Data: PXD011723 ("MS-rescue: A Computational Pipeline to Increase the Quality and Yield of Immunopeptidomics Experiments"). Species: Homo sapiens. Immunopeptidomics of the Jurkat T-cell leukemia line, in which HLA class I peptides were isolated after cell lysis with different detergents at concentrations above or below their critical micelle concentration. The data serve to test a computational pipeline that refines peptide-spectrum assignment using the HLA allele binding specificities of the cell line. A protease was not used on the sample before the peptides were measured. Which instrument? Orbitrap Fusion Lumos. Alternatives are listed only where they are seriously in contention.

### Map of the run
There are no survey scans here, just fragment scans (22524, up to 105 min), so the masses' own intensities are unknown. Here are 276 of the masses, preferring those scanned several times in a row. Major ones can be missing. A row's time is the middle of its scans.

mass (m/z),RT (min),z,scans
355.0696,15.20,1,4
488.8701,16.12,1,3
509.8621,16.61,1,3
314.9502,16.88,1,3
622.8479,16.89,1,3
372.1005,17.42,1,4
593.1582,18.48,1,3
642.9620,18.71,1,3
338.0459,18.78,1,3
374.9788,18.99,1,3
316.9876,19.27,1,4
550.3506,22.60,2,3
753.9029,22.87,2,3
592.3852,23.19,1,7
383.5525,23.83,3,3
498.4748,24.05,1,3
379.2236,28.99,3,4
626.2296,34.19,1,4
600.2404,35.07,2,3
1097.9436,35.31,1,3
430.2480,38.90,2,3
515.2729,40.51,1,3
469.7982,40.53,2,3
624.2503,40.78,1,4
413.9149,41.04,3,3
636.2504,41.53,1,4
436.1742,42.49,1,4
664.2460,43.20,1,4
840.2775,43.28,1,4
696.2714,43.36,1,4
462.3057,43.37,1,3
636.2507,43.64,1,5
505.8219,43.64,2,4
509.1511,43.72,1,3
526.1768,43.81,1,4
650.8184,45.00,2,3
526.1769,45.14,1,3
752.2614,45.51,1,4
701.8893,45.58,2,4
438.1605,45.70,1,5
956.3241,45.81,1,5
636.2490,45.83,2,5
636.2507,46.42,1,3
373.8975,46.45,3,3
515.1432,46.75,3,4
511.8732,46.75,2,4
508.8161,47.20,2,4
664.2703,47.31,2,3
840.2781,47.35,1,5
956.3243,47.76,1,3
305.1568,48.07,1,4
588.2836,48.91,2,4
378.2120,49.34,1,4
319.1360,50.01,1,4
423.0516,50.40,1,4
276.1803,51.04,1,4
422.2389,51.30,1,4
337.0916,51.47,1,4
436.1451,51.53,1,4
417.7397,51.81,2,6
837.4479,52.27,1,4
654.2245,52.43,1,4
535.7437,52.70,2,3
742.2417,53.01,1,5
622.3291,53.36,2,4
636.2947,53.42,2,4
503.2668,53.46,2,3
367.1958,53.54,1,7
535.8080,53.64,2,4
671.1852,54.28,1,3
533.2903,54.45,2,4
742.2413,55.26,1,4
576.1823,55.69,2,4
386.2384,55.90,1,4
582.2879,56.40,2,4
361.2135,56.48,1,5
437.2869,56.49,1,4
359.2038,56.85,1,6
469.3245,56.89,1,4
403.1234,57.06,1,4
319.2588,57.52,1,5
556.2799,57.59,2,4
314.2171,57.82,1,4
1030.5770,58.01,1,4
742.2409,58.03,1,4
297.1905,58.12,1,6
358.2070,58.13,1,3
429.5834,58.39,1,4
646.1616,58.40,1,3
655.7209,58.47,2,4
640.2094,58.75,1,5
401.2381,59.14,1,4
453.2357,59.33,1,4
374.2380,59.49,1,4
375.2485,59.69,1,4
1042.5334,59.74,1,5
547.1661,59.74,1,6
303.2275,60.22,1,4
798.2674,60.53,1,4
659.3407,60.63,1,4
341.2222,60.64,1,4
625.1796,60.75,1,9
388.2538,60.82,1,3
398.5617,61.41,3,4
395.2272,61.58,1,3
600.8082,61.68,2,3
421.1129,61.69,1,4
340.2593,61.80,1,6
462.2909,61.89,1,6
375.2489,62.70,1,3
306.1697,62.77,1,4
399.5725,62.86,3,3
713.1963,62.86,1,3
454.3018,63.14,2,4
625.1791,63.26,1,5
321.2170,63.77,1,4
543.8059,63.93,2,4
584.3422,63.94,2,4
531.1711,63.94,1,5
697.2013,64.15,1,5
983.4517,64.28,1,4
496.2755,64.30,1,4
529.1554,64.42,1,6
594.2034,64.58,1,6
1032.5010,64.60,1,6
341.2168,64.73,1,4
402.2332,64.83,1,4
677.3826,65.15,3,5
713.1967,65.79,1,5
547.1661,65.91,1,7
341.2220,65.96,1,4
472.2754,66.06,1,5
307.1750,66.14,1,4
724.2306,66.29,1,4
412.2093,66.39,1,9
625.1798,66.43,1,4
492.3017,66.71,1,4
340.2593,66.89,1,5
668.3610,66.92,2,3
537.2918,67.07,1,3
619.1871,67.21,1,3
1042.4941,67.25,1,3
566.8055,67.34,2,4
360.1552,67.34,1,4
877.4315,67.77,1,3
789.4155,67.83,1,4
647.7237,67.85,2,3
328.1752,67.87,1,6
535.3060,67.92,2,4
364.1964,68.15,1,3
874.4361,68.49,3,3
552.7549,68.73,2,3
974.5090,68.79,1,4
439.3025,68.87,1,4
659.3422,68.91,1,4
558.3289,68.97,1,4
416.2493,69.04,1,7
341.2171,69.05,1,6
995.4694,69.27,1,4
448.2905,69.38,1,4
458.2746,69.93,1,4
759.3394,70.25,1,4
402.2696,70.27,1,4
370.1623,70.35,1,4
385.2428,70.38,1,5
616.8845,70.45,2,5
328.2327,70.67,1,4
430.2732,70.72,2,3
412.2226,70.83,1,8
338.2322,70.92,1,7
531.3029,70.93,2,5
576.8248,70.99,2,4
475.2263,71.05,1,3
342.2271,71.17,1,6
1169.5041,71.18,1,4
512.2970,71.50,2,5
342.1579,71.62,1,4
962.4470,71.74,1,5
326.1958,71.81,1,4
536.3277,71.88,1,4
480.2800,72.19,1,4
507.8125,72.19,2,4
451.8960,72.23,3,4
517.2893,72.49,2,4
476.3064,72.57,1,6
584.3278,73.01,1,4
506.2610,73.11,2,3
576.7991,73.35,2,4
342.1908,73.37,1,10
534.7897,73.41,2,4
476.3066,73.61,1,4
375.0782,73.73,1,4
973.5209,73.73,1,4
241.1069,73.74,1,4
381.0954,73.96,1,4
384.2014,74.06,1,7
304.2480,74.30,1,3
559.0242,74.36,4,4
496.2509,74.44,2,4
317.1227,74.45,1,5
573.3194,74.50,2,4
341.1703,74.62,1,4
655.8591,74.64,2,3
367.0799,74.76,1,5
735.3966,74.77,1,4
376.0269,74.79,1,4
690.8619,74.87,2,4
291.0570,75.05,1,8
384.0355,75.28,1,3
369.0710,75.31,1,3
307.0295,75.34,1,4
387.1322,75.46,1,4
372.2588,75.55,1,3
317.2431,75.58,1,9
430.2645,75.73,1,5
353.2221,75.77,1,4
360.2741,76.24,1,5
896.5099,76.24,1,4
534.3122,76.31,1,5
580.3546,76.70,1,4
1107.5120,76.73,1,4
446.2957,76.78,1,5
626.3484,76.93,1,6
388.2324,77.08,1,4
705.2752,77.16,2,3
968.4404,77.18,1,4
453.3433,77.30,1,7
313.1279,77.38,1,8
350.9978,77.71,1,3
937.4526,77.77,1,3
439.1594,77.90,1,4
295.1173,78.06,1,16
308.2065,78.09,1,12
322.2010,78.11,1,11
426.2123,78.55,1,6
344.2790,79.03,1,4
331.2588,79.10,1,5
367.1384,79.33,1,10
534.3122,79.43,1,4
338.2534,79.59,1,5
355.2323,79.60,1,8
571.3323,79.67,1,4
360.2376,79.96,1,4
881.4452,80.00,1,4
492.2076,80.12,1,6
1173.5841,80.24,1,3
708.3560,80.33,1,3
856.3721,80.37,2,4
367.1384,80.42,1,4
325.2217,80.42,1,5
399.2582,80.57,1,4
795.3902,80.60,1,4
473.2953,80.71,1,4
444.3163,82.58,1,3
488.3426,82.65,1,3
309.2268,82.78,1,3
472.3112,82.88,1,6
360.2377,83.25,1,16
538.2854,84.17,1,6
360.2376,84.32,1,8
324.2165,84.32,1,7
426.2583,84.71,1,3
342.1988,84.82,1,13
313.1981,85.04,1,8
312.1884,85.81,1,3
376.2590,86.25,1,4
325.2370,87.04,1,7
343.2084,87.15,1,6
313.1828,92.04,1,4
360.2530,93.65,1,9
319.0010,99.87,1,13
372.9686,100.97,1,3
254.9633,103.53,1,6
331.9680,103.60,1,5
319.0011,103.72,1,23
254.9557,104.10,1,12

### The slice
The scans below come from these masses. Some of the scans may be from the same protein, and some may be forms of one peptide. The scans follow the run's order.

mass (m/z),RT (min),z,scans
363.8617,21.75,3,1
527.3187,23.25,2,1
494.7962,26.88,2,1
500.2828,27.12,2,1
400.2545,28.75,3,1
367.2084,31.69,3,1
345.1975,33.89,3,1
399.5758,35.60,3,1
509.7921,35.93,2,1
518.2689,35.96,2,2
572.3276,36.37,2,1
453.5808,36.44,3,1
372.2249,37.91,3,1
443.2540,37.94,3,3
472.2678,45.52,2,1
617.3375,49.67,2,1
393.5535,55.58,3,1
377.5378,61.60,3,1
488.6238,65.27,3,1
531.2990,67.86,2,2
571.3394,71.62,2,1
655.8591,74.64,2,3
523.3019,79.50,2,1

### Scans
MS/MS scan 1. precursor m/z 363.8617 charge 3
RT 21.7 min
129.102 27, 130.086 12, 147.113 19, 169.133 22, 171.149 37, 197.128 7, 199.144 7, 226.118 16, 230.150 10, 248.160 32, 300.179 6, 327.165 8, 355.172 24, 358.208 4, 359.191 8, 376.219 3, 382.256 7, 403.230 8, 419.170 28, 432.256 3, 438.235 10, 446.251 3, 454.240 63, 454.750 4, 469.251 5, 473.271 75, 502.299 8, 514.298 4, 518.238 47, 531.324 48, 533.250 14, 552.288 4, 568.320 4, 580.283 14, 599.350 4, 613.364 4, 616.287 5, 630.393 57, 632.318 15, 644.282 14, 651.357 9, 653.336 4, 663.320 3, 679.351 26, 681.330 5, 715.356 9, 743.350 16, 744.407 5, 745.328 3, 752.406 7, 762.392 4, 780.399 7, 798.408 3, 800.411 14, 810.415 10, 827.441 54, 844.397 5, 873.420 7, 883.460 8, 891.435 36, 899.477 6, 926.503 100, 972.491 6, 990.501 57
Interpretation: VVM(+15.99)RDPQTK 99%
Source protein: Heterogeneous nuclear ribonucleoprotein A3 (HNRNPA3, P51991)
Peak assignments:
147.113 y1
248.160 y2
376.219 y3
473.271 y4
891.435 y7
990.501 y8
199.144 b2
129.102 y1-H2O
130.086 y1-NH3
230.150 y2-H2O
358.208 y3-H2O
359.191 y3-NH3
827.441 y7-CH4SO
873.420 y7-H2O
926.503 y8-CH4SO
972.491 y8-H2O
171.149 a2
327.165 int(PQT)
419.170 int(M(+15.99)RD)
518.238 int(VM(+15.99)RD)

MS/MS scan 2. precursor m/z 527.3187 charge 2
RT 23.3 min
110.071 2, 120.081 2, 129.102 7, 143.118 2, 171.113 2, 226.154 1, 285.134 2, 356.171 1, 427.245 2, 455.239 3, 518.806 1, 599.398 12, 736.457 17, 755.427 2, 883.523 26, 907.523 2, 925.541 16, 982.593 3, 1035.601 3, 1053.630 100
Interpretation: AVFHAPKRK 99%
Source protein: tRNA-splicing endonuclease subunit Sen2 (TSEN2, Q8NCE0)
Peak assignments:
599.398 y5
736.457 y6
883.523 y7
982.593 y8
171.113 b2
455.239 b4
907.523 b8
129.102 y1-H2O
143.118 a2
427.245 a4
518.806 precursor-NH3++
1053.630 precursor
356.171 int(FHA)
110.071 Imm-H
120.081 Imm-F

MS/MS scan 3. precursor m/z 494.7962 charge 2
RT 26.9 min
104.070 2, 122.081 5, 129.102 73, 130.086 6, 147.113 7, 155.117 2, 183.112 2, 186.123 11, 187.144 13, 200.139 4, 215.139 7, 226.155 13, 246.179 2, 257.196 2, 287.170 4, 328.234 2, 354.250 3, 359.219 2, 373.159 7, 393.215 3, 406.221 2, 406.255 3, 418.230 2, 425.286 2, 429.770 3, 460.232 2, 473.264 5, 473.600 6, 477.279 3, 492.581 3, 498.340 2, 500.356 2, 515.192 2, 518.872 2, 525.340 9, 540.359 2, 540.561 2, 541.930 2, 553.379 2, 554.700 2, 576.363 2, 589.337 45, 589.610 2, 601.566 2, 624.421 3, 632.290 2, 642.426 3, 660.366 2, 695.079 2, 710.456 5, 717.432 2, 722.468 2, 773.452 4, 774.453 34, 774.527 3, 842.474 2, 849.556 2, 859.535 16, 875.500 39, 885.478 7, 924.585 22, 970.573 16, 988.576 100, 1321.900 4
Interpretation: LTGKPVM(+15.99)VK 99%
Source protein: Small nuclear ribonucleoprotein F (SNRPF, P62306)
Peak assignments:
147.113 y1
246.179 y2
393.215 y3
589.337 y5
717.432 y6
359.219 y6++
774.453 y7
875.500 y8
215.139 b2
842.474 b8
129.102 y1-H2O
130.086 y1-NH3
525.340 y5-CH4SO
710.456 y7-CH4SO
187.144 a2
287.170 int(TGK)

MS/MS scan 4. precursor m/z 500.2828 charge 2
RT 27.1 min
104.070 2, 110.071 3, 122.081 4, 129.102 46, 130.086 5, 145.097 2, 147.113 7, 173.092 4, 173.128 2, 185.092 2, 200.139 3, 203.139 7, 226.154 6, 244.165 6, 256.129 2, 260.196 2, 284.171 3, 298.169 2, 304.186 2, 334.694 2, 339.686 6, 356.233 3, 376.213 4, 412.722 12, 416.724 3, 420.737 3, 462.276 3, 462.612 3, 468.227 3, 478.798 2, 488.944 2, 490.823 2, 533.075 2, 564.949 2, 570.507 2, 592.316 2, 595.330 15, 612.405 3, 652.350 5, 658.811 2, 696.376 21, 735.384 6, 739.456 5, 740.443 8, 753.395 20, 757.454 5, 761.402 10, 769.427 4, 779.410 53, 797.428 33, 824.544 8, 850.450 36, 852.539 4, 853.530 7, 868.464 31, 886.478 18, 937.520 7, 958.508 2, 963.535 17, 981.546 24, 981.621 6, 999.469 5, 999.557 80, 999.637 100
Interpretation: ITRSHTTAL 98%
Source protein: Outer kinetochore KNL1 complex subunit KNL1 (KNL1, Q8NG31)
Peak assignments:
203.139 y2
304.186 y3
886.478 y8
595.330 b5
298.169 b5++
696.376 b6
797.428 b7
868.464 b8
339.686 b6-H2O++
779.410 b7-H2O
850.450 b8-H2O
769.427 a7
999.557 precursor
110.071 Imm-H

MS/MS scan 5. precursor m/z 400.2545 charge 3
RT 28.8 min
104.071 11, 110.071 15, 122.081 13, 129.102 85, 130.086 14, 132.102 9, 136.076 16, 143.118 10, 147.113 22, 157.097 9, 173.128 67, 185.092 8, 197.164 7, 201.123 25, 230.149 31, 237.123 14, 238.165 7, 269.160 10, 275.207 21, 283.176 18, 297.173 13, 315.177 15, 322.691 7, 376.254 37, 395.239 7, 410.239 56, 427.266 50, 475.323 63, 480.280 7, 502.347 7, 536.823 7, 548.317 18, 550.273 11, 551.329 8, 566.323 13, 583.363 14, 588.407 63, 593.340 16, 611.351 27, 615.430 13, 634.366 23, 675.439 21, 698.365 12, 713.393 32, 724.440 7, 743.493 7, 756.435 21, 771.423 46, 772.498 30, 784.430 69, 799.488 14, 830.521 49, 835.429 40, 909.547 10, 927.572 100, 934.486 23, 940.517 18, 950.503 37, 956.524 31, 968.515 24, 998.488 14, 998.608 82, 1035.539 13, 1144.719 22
Interpretation: KLANPSIVTKK 99%
Source protein: DNA polymerase zeta catalytic subunit (REV3L, O60673)
Peak assignments:
147.113 y1
275.207 y2
376.254 y3
475.323 y4
238.165 y4++
588.407 y5
675.439 y6
772.498 y7
427.266 b4
611.351 b6
724.440 b7
129.102 y1-H2O
130.086 y1-NH3
410.239 b4-NH3
593.340 b6-H2O
297.173 b6-H2O++

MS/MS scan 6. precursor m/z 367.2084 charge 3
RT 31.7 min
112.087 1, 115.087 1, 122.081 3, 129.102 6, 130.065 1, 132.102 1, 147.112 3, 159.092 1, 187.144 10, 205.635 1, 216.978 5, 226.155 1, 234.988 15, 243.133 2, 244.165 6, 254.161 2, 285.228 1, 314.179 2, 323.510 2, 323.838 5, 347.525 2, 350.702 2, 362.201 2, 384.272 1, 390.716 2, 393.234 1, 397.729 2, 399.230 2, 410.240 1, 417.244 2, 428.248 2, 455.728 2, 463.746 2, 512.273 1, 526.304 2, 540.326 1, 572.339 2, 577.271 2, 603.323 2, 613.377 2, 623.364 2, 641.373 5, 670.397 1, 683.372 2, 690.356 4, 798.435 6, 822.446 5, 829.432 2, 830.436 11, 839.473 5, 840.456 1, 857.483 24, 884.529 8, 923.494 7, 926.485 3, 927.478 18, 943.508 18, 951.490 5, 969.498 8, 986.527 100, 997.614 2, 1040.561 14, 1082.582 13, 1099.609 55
Interpretation: RPRSWREL 90%
Source protein: Threonine--tRNA ligase, mitochondrial (TARS2, Q9BW92) (or a close relative)
Peak assignments:
132.102 y1
417.244 y3
603.323 y4
690.356 y5
943.508 y7
254.161 b2
205.635 b3++
683.372 b5
839.473 b6
243.133 y2-H2O
399.230 y3-H2O
829.432 y6-NH3
926.485 y7-NH3
463.746 y7-NH3++
393.234 b3-NH3
822.446 b6-NH3
951.490 b7-NH3
1099.609 precursor
112.087 Imm-R-NH3
159.092 Imm-W

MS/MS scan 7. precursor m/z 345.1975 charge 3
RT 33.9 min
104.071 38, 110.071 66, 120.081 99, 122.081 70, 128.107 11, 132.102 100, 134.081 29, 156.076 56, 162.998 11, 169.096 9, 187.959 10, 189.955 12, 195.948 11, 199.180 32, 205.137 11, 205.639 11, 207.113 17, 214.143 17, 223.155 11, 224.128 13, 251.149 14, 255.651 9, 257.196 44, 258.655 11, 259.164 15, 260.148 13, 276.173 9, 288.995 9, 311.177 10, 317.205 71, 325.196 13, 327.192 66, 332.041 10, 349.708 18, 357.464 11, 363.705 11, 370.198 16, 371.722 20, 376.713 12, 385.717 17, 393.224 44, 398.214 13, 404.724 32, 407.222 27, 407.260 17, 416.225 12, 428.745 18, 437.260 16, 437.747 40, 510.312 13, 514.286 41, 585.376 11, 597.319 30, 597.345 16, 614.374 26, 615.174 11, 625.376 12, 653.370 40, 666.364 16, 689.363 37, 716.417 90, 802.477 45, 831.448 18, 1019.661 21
Interpretation: APRKGSFSAL 99%
Source protein: Cullin-4A (CUL4A, Q13619)
Peak assignments:
132.102 y1
169.096 b2
325.196 b3
510.312 b5
597.345 b6
831.448 b8
416.225 b8++
363.705 b7-H2O++
407.222 b8-H2O++
120.081 Imm-F

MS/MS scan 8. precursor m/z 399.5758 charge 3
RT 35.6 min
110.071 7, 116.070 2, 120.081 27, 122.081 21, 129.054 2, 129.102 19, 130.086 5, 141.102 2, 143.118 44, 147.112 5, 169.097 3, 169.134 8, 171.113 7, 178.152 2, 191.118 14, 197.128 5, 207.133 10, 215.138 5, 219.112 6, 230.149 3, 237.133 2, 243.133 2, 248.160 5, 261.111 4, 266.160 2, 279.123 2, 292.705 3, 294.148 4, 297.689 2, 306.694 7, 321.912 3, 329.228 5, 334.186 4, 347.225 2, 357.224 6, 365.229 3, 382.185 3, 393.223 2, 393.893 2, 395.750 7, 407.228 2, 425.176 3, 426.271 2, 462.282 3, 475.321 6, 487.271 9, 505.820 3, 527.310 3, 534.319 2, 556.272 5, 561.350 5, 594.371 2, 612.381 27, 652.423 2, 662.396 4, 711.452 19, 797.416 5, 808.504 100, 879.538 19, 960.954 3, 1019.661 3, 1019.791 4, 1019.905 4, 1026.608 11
Interpretation: GLFAPVHKVTK 99%
Source protein: CAP-Gly domain-containing linker protein 1 (CLIP1, P30622)
Peak assignments:
147.112 y1
248.160 y2
347.225 y3
475.321 y4
612.381 y5
306.694 y5++
711.452 y6
808.504 y7
879.538 y8
1026.608 y9
171.113 b2
129.102 y1-H2O
130.086 y1-NH3
230.149 y2-H2O
116.070 y2-NH3++
594.371 y5-H2O
297.689 y5-H2O++
395.750 y7-H2O++
561.350 y10-H2O++
143.118 a2
141.102 int(AP-CO)
169.097 int(AP)
169.134 int(PV-CO)
191.118 int(FA-CO)
197.128 int(PV)
219.112 int(FA)
237.133 int(VH)
266.160 int(HK)
334.186 int(PVH)
365.229 int(VHK)
462.282 int(PVHK)
662.396 int(PVHKVT)
110.071 Imm-H
120.081 Imm-F

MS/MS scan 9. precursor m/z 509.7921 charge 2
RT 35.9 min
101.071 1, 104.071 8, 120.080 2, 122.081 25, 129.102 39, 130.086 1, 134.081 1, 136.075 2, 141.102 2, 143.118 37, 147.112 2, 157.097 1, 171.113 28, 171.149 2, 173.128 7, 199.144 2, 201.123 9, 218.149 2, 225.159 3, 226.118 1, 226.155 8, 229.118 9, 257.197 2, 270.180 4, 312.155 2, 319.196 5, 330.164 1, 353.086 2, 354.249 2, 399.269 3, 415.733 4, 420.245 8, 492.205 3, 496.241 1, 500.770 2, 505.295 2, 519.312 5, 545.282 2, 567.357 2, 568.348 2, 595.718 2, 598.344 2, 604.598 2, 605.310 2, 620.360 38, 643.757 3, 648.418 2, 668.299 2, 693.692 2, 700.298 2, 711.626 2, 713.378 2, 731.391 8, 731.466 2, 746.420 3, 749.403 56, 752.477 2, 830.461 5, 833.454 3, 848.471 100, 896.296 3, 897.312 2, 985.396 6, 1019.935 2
Interpretation: AVVETVTTAK 99%
Source protein: Methionine--tRNA ligase, cytoplasmic (MARS1, P56192)
Peak assignments:
147.112 y1
218.149 y2
319.196 y3
420.245 y4
519.312 y5
620.360 y6
749.403 y7
848.471 y8
171.113 b2
270.180 b3
129.102 y1-H2O
130.086 y1-NH3
201.123 y2-NH3
731.391 y7-H2O
830.461 y8-H2O
415.733 y8-H2O++
143.118 a2
171.149 int(VV-CO)
199.144 int(VV)
229.118 int(VE)
312.155 int(VET-H2O)
330.164 int(VET)

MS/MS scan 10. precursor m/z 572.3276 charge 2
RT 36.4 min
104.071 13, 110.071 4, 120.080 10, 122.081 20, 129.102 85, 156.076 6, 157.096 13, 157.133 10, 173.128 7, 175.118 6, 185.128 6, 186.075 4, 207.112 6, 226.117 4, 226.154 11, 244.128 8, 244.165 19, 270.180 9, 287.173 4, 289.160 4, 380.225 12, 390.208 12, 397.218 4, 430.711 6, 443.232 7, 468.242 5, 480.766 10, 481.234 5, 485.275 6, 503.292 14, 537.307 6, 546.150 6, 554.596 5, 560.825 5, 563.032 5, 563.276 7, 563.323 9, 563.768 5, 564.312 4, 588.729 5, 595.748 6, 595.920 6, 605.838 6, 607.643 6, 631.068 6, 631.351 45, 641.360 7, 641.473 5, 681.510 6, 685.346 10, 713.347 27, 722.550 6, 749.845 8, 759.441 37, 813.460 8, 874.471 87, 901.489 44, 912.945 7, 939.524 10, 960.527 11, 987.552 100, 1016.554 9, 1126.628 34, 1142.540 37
Interpretation: GVLDKQITNR 99%
Source protein: Outer kinetochore KNL1 complex subunit KNL1 (KNL1, Q8NG31)
Peak assignments:
175.118 y1
289.160 y2
390.208 y3
503.292 y4
631.351 y5
759.441 y6
380.225 y6++
874.471 y7
987.552 y8
157.096 b2
270.180 b3
641.360 b6
485.275 b9++
129.102 a2
563.323 precursor-H2O++
244.128 int(DK)

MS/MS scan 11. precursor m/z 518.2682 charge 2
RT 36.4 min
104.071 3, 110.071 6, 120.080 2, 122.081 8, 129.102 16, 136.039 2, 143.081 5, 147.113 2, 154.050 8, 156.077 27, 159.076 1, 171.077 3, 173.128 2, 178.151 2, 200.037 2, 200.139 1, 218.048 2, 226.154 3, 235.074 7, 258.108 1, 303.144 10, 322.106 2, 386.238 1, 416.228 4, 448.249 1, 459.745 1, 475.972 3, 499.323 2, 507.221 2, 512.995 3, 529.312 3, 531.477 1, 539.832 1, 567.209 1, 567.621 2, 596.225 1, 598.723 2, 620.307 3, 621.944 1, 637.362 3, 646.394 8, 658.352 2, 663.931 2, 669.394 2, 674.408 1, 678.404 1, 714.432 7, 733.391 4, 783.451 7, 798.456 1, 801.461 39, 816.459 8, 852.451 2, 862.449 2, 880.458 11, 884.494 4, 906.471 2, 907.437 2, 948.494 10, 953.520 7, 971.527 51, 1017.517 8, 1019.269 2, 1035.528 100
Interpretation: SM(+15.99)SGKILFH 99%
Source protein: UDP-N-acetylglucosamine transferase subunit ALG14 (ALG14, Q96F25)
Peak assignments:
156.077 y1
303.144 y2
416.228 y3
529.312 y4
714.432 y6
801.461 y7
948.494 y8
235.074 b2
322.106 b3
507.221 b5
620.307 b6
733.391 b7
880.458 b8
783.451 y7-H2O
884.494 y8-CH4SO
171.077 b2-CH4SO
258.108 b3-CH4SO
669.394 b7-CH4SO
816.459 b8-CH4SO
862.449 b8-H2O
1035.528 precursor
386.238 int(SGKI)
110.071 Imm-H
120.080 Imm-F

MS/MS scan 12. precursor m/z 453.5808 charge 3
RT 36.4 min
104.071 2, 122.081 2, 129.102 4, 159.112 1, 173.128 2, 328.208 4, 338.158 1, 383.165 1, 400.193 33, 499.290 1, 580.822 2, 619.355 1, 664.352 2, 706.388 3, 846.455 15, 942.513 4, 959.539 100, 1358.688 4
Interpretation: RQDPRSPSRFL 90%
Source protein: Protein mono-ADP-ribosyltransferase PARP14 (PARP14, Q460N5)
Peak assignments:
619.355 y5
706.388 y6
959.539 y8
400.193 b3
942.513 y8-NH3
383.165 b3-NH3

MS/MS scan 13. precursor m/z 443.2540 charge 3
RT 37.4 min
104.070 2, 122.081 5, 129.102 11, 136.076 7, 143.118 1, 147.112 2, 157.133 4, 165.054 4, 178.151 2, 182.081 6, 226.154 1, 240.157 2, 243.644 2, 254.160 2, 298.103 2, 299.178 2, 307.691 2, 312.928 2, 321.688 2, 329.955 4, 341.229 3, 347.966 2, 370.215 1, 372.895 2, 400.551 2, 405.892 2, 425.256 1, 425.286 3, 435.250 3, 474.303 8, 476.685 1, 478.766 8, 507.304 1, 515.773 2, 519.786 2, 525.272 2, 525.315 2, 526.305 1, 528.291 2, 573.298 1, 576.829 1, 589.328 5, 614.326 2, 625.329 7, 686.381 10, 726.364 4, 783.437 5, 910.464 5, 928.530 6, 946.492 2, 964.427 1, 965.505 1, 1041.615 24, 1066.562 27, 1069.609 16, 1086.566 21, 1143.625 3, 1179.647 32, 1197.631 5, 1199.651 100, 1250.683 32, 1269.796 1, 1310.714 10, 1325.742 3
Interpretation: KPRYPPDSVRL 99%
Source protein: Histone-lysine N-methyltransferase SMYD3 (SMYD3, Q9H7B4)
Peak assignments:
474.303 y4
589.328 y5
686.381 y6
783.437 y7
946.492 y8
1199.651 y10
226.154 b2
321.688 b5++
370.215 b6++
528.291 b4-NH3
254.160 int(PR)
136.076 Imm-Y

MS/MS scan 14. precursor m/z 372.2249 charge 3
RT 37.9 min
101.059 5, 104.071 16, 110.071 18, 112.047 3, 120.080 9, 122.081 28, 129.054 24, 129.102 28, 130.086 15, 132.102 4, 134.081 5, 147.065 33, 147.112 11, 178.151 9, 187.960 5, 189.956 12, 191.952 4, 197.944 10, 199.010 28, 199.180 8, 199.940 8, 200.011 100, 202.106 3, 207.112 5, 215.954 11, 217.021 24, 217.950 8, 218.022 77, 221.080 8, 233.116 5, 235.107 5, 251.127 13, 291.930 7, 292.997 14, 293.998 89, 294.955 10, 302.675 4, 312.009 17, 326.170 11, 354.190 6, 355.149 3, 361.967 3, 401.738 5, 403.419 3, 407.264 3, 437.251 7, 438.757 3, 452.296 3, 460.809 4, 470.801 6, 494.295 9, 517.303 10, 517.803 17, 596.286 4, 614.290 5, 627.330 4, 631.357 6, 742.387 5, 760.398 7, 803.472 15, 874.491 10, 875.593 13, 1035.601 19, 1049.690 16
Interpretation: KLLEHSFIK 90%
Source protein: Dual specificity mitogen-activated protein kinase kinase 7 (MAP2K7, O14733)
Peak assignments:
147.112 y1
407.264 y3
494.295 y4
631.357 y5
760.398 y6
129.102 y1-H2O
130.086 y1-NH3
742.387 y6-H2O
302.675 b5-NH3++
110.071 Imm-H
120.080 Imm-F

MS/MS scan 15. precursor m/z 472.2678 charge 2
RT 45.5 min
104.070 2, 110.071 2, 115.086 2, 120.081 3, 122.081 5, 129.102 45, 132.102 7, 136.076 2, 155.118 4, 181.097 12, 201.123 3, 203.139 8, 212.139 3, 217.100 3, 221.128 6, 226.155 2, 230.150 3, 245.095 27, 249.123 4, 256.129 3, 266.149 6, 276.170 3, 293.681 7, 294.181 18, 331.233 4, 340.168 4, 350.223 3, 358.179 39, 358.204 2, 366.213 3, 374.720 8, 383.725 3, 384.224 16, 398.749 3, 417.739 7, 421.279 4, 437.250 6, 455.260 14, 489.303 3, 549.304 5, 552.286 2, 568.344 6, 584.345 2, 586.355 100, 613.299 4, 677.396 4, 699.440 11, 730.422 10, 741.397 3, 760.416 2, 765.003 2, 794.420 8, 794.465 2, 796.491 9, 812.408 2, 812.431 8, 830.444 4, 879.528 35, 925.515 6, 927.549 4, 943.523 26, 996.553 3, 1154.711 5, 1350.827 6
Interpretation: M(+15.99)PLPGTKAL 99%
Source protein: Synergin gamma (SYNRG, Q9UMZ2)
Peak assignments:
132.102 y1
203.139 y2
331.233 y3
489.303 y5
586.355 y6
293.681 y6++
699.440 y7
350.223 y7++
796.491 y8
398.749 y8++
245.095 b2
358.179 b3
613.299 b6
741.397 b7
812.431 b8
568.344 y6-H2O
181.097 b2-CH4SO
294.181 b3-CH4SO
340.168 b3-H2O
549.304 b6-CH4SO
677.396 b7-CH4SO
794.420 b8-H2O
217.100 a2
943.523 precursor
212.139 int(TK-H2O)
230.150 int(TK)
256.129 int(PGT)
384.224 int(PGTK)
455.260 int(PGTKA)

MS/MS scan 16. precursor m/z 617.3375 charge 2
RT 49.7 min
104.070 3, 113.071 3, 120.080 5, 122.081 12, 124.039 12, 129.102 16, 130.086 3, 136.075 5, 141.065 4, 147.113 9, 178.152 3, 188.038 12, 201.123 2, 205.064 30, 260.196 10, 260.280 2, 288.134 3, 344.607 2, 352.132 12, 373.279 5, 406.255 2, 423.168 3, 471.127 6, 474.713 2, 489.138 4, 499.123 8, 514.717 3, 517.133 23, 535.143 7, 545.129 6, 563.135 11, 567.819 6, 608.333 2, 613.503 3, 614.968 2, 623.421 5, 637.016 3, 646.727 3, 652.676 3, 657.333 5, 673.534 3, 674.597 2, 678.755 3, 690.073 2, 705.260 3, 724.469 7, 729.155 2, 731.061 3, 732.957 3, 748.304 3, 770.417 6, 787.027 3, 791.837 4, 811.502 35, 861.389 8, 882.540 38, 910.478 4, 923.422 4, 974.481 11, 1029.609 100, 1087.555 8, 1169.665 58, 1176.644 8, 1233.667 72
Interpretation: GM(+15.99)FASTHLILK 99%
Source protein: DNA topoisomerase 2-binding protein 1 (TOPBP1, Q92547)
Peak assignments:
147.113 y1
260.196 y2
373.279 y3
623.421 y5
724.469 y6
811.502 y7
406.255 y7++
882.540 y8
1029.609 y9
1176.644 y10
205.064 b2
352.132 b3
423.168 b4
748.304 b7
861.389 b8
974.481 b9
1087.555 b10
129.102 y1-H2O
130.086 y1-NH3
141.065 b2-CH4SO
288.134 b3-CH4SO
910.478 b9-CH4SO
608.333 precursor-H2O++
1233.667 precursor
120.080 Imm-F

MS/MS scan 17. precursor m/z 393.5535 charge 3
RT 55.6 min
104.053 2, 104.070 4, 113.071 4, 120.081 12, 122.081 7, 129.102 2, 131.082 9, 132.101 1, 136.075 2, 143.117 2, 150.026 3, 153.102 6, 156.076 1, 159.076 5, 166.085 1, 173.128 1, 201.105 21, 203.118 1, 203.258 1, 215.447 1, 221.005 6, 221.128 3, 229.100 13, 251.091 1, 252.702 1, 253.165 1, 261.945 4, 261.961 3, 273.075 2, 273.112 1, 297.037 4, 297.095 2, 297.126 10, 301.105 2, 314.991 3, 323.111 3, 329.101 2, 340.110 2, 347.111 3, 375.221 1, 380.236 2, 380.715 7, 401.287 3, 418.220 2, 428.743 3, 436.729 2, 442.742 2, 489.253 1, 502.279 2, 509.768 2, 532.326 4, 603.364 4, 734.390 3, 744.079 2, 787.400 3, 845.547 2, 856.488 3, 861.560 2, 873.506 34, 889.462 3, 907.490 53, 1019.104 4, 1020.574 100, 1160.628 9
Interpretation: GTFNRAMLRL 99%
Source protein: Cytoplasmic dynein 1 heavy chain 1 (DYNC1H1, Q14204)
Peak assignments:
132.101 y1
401.287 y3
532.326 y4
603.364 y5
380.236 y6++
873.506 y7
1020.574 y8
159.076 b2
856.488 y7-NH3
428.743 y7-NH3++
502.279 y8-NH3++
131.082 a2
418.220 int(FNR)
489.253 int(FNRA)
104.053 Imm-M
120.081 Imm-F

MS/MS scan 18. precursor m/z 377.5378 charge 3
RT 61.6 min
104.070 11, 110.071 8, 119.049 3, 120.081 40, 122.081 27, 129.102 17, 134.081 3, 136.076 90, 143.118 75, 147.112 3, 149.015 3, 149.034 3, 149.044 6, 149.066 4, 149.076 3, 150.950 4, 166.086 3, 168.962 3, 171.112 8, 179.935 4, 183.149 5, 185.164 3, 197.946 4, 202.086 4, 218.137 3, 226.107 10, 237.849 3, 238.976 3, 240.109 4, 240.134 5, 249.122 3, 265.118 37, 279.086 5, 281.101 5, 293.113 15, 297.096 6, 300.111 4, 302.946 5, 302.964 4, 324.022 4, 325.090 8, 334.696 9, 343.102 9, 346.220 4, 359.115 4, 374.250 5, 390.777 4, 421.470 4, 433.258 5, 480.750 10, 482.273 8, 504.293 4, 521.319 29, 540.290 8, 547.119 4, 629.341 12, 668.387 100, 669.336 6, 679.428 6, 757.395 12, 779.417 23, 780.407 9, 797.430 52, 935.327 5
Interpretation: GLYEFFRAK 99%
Source protein: Calcium homeostasis endoplasmic reticulum protein (CHERP, Q8IWX8)
Peak assignments:
147.112 y1
374.250 y3
521.319 y4
668.387 y5
334.696 y5++
797.430 y6
480.750 y7++
171.112 b2
129.102 y1-H2O
504.293 y4-NH3
779.417 y6-H2O
780.407 y6-NH3
143.118 a2
265.118 int(YE-CO)
293.113 int(YE)
120.081 Imm-F
136.076 Imm-Y

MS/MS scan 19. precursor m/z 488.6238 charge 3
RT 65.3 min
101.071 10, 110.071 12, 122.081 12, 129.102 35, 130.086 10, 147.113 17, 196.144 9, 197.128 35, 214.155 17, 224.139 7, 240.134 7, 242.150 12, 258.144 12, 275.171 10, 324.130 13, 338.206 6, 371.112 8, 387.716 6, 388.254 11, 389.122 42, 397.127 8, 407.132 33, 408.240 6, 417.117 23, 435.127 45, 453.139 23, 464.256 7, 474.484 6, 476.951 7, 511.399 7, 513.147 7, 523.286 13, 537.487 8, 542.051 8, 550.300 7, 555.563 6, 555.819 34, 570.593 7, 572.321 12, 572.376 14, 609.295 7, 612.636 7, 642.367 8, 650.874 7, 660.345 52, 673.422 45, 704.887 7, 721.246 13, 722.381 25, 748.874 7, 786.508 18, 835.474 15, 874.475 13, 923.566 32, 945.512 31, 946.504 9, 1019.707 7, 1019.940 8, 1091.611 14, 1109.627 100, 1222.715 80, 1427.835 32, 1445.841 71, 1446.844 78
Interpretation: QLLGEHLTAILQK 99%
Source protein: Cullin-4A (CUL4A, Q13619) (or a close relative)
Peak assignments:
147.113 y1
275.171 y2
388.254 y3
572.376 y5
673.422 y6
786.508 y7
923.566 y8
1109.627 y10
1222.715 y11
408.240 y11+++
242.150 b2
129.102 y1-H2O
130.086 y1-NH3
258.144 y2-NH3
1091.611 y10-H2O
224.139 b2-H2O
338.206 b3-NH3
523.286 b5-H2O
660.345 b6-H2O
874.475 b8-H2O
945.512 b9-H2O
946.504 b9-NH3
101.071 a1
214.155 a2
324.130 int(GEH)
110.071 Imm-H

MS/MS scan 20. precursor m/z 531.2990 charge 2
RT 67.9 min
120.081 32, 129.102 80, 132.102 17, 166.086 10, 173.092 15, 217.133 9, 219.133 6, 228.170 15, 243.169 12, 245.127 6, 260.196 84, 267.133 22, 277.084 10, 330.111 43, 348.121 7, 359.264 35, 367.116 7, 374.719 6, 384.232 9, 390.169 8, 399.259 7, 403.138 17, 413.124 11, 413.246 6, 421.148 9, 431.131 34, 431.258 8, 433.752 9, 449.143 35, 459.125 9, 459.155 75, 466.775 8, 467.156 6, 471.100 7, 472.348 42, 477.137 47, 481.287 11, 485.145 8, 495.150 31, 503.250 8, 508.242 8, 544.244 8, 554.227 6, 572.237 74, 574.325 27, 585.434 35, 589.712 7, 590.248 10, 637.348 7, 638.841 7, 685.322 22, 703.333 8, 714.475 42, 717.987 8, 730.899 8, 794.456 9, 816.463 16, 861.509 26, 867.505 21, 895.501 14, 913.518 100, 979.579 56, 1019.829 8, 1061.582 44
Interpretation: EAM(+15.99)ELIVKL 99%
Source protein: Serine/threonine-protein kinase RIO2 (RIOK2, Q9BVS4)
Peak assignments:
132.102 y1
260.196 y2
359.264 y3
472.348 y4
585.434 y5
714.475 y6
861.509 y7
431.258 y7++
466.775 y8++
348.121 b3
590.248 b5
703.333 b6
243.169 y2-NH3
399.259 y7-CH4SO++
330.111 b3-H2O
459.155 b4-H2O
572.237 b5-H2O
685.322 b6-H2O
173.092 a2
1061.582 precursor
228.170 int(VK)
277.084 int(M(+15.99)E)
390.169 int(M(+15.99)EL)
503.250 int(M(+15.99)ELI)

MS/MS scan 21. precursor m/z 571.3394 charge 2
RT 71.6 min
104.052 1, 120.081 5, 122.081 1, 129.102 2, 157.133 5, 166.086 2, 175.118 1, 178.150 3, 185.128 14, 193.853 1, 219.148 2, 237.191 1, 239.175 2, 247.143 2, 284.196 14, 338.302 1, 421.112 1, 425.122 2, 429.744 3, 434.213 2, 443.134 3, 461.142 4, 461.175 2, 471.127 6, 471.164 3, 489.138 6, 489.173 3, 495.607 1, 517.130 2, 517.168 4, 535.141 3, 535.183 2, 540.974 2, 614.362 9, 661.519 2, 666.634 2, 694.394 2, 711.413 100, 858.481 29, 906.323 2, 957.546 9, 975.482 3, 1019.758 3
Interpretation: ALVFPPLTQR 99%
Source protein: GPI-anchor transamidase component GPAA1 (GPAA1, O43292)
Peak assignments:
175.118 y1
614.362 y5
711.413 y6
858.481 y7
429.744 y7++
957.546 y8
185.128 b2
284.196 b3
157.133 a2
219.148 int(VF-CO)
247.143 int(VF)
120.081 Imm-F

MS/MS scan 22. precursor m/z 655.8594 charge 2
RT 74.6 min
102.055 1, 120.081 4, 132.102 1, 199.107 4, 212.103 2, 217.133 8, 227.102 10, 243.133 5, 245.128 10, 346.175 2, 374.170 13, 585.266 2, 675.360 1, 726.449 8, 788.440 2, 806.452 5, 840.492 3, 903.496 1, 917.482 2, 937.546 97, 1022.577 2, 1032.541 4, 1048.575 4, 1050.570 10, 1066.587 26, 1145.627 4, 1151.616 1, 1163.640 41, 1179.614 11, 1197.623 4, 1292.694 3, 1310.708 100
Interpretation: FPEPNPRVIEL 99%
Source protein: Integrin alpha-4 (ITGA4, P13612)
Peak assignments:
132.102 y1
726.449 y6
840.492 y7
937.546 y8
1066.587 y9
1163.640 y10
245.128 b2
374.170 b3
585.266 b5
1050.570 b9
1179.614 b10
243.133 y2-H2O
1048.575 y9-H2O
1145.627 y10-H2O
217.133 a2
346.175 a3
1022.577 a9
1151.616 a10
1310.708 precursor
199.107 int(PE-CO)
212.103 int(PN)
227.102 int(PE)
102.055 Imm-E
120.081 Imm-F

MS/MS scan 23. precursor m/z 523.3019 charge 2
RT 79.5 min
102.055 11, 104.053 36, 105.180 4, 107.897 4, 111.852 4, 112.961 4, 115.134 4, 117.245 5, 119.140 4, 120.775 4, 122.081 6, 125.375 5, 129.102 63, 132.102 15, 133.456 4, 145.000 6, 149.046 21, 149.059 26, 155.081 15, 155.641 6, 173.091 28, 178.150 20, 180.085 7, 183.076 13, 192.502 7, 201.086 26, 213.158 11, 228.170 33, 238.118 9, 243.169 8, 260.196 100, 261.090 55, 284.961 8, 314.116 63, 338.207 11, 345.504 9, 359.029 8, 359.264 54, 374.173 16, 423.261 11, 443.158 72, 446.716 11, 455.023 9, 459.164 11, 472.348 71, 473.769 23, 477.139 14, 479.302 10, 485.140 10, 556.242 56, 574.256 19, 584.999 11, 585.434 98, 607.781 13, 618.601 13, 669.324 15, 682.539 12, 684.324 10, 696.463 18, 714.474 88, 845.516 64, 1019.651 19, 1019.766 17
Compared with scan 20, this peptide measures about 15.99 Da lighter. Recurring here: that scan's y1, y2, y3, y4, y5 and y6. Shifted by that mass, divided by the ion's charge: that scan's b5 to 574.256, y7 to 845.516, y7++ to 423.261.
Interpretation: EAMELIVKL 99%
Source protein: Serine/threonine-protein kinase RIO2 (RIOK2, Q9BVS4)
Peak assignments:
132.102 y1
260.196 y2
359.264 y3
472.348 y4
585.434 y5
714.474 y6
845.516 y7
423.261 y7++
201.086 b2
574.256 b5
243.169 y2-NH3
696.463 y6-H2O
183.076 b2-H2O
314.116 b3-H2O
443.158 b4-H2O
556.242 b5-H2O
669.324 b6-H2O
102.055 a1
173.091 a2
213.158 int(IV)
228.170 int(VK)
261.090 int(ME)
374.173 int(MEL)
104.053 Imm-M

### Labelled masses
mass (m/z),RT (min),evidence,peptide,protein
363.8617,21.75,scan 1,VVM(+15.99)RDPQTK,HNRNPA3
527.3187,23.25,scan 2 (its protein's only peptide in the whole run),AVFHAPKRK,TSEN2 (rests on one peptide)
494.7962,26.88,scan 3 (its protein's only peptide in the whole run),LTGKPVM(+15.99)VK,SNRPF (rests on one peptide)
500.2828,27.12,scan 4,ITRSHTTAL,KNL1
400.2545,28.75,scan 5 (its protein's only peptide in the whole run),KLANPSIVTKK,REV3L (rests on one peptide)
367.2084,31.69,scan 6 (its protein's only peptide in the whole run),RPRSWREL,TARS2 (or a close relative) (rests on one peptide)
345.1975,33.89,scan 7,APRKGSFSAL,CUL4A
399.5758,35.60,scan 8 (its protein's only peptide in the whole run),GLFAPVHKVTK,CLIP1 (rests on one peptide)
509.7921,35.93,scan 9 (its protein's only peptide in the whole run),AVVETVTTAK,MARS1 (rests on one peptide)
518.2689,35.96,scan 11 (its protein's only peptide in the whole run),SM(+15.99)SGKILFH,ALG14 (rests on one peptide)
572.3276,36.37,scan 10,GVLDKQITNR,KNL1
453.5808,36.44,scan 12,RQDPRSPSRFL,PARP14
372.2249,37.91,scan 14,KLLEHSFIK,MAP2K7
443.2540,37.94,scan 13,KPRYPPDSVRL,SMYD3
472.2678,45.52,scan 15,M(+15.99)PLPGTKAL,SYNRG
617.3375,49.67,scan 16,GM(+15.99)FASTHLILK,TOPBP1
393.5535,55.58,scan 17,GTFNRAMLRL,DYNC1H1
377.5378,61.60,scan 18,GLYEFFRAK,CHERP
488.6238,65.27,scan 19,QLLGEHLTAILQK,CUL4A (or a close relative)
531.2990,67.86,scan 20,EAM(+15.99)ELIVKL,RIOK2
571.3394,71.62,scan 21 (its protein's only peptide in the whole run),ALVFPPLTQR,GPAA1 (rests on one peptide)
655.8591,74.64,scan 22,FPEPNPRVIEL,ITGA4
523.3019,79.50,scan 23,EAMELIVKL,RIOK2

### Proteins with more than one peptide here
- Scans 4 and 10: 2 peptides of Outer kinetochore KNL1 complex subunit KNL1 (KNL1, Q8NG31). These scans cover residues 703-712 and 942-950 of its 2342 residues.
- Scans 7 and 19: 2 peptides of Cullin-4A (CUL4A, Q13619). These scans cover residues 5-14 and 293-305 of its 759 residues. 1 of the peptides could also come from a close relative.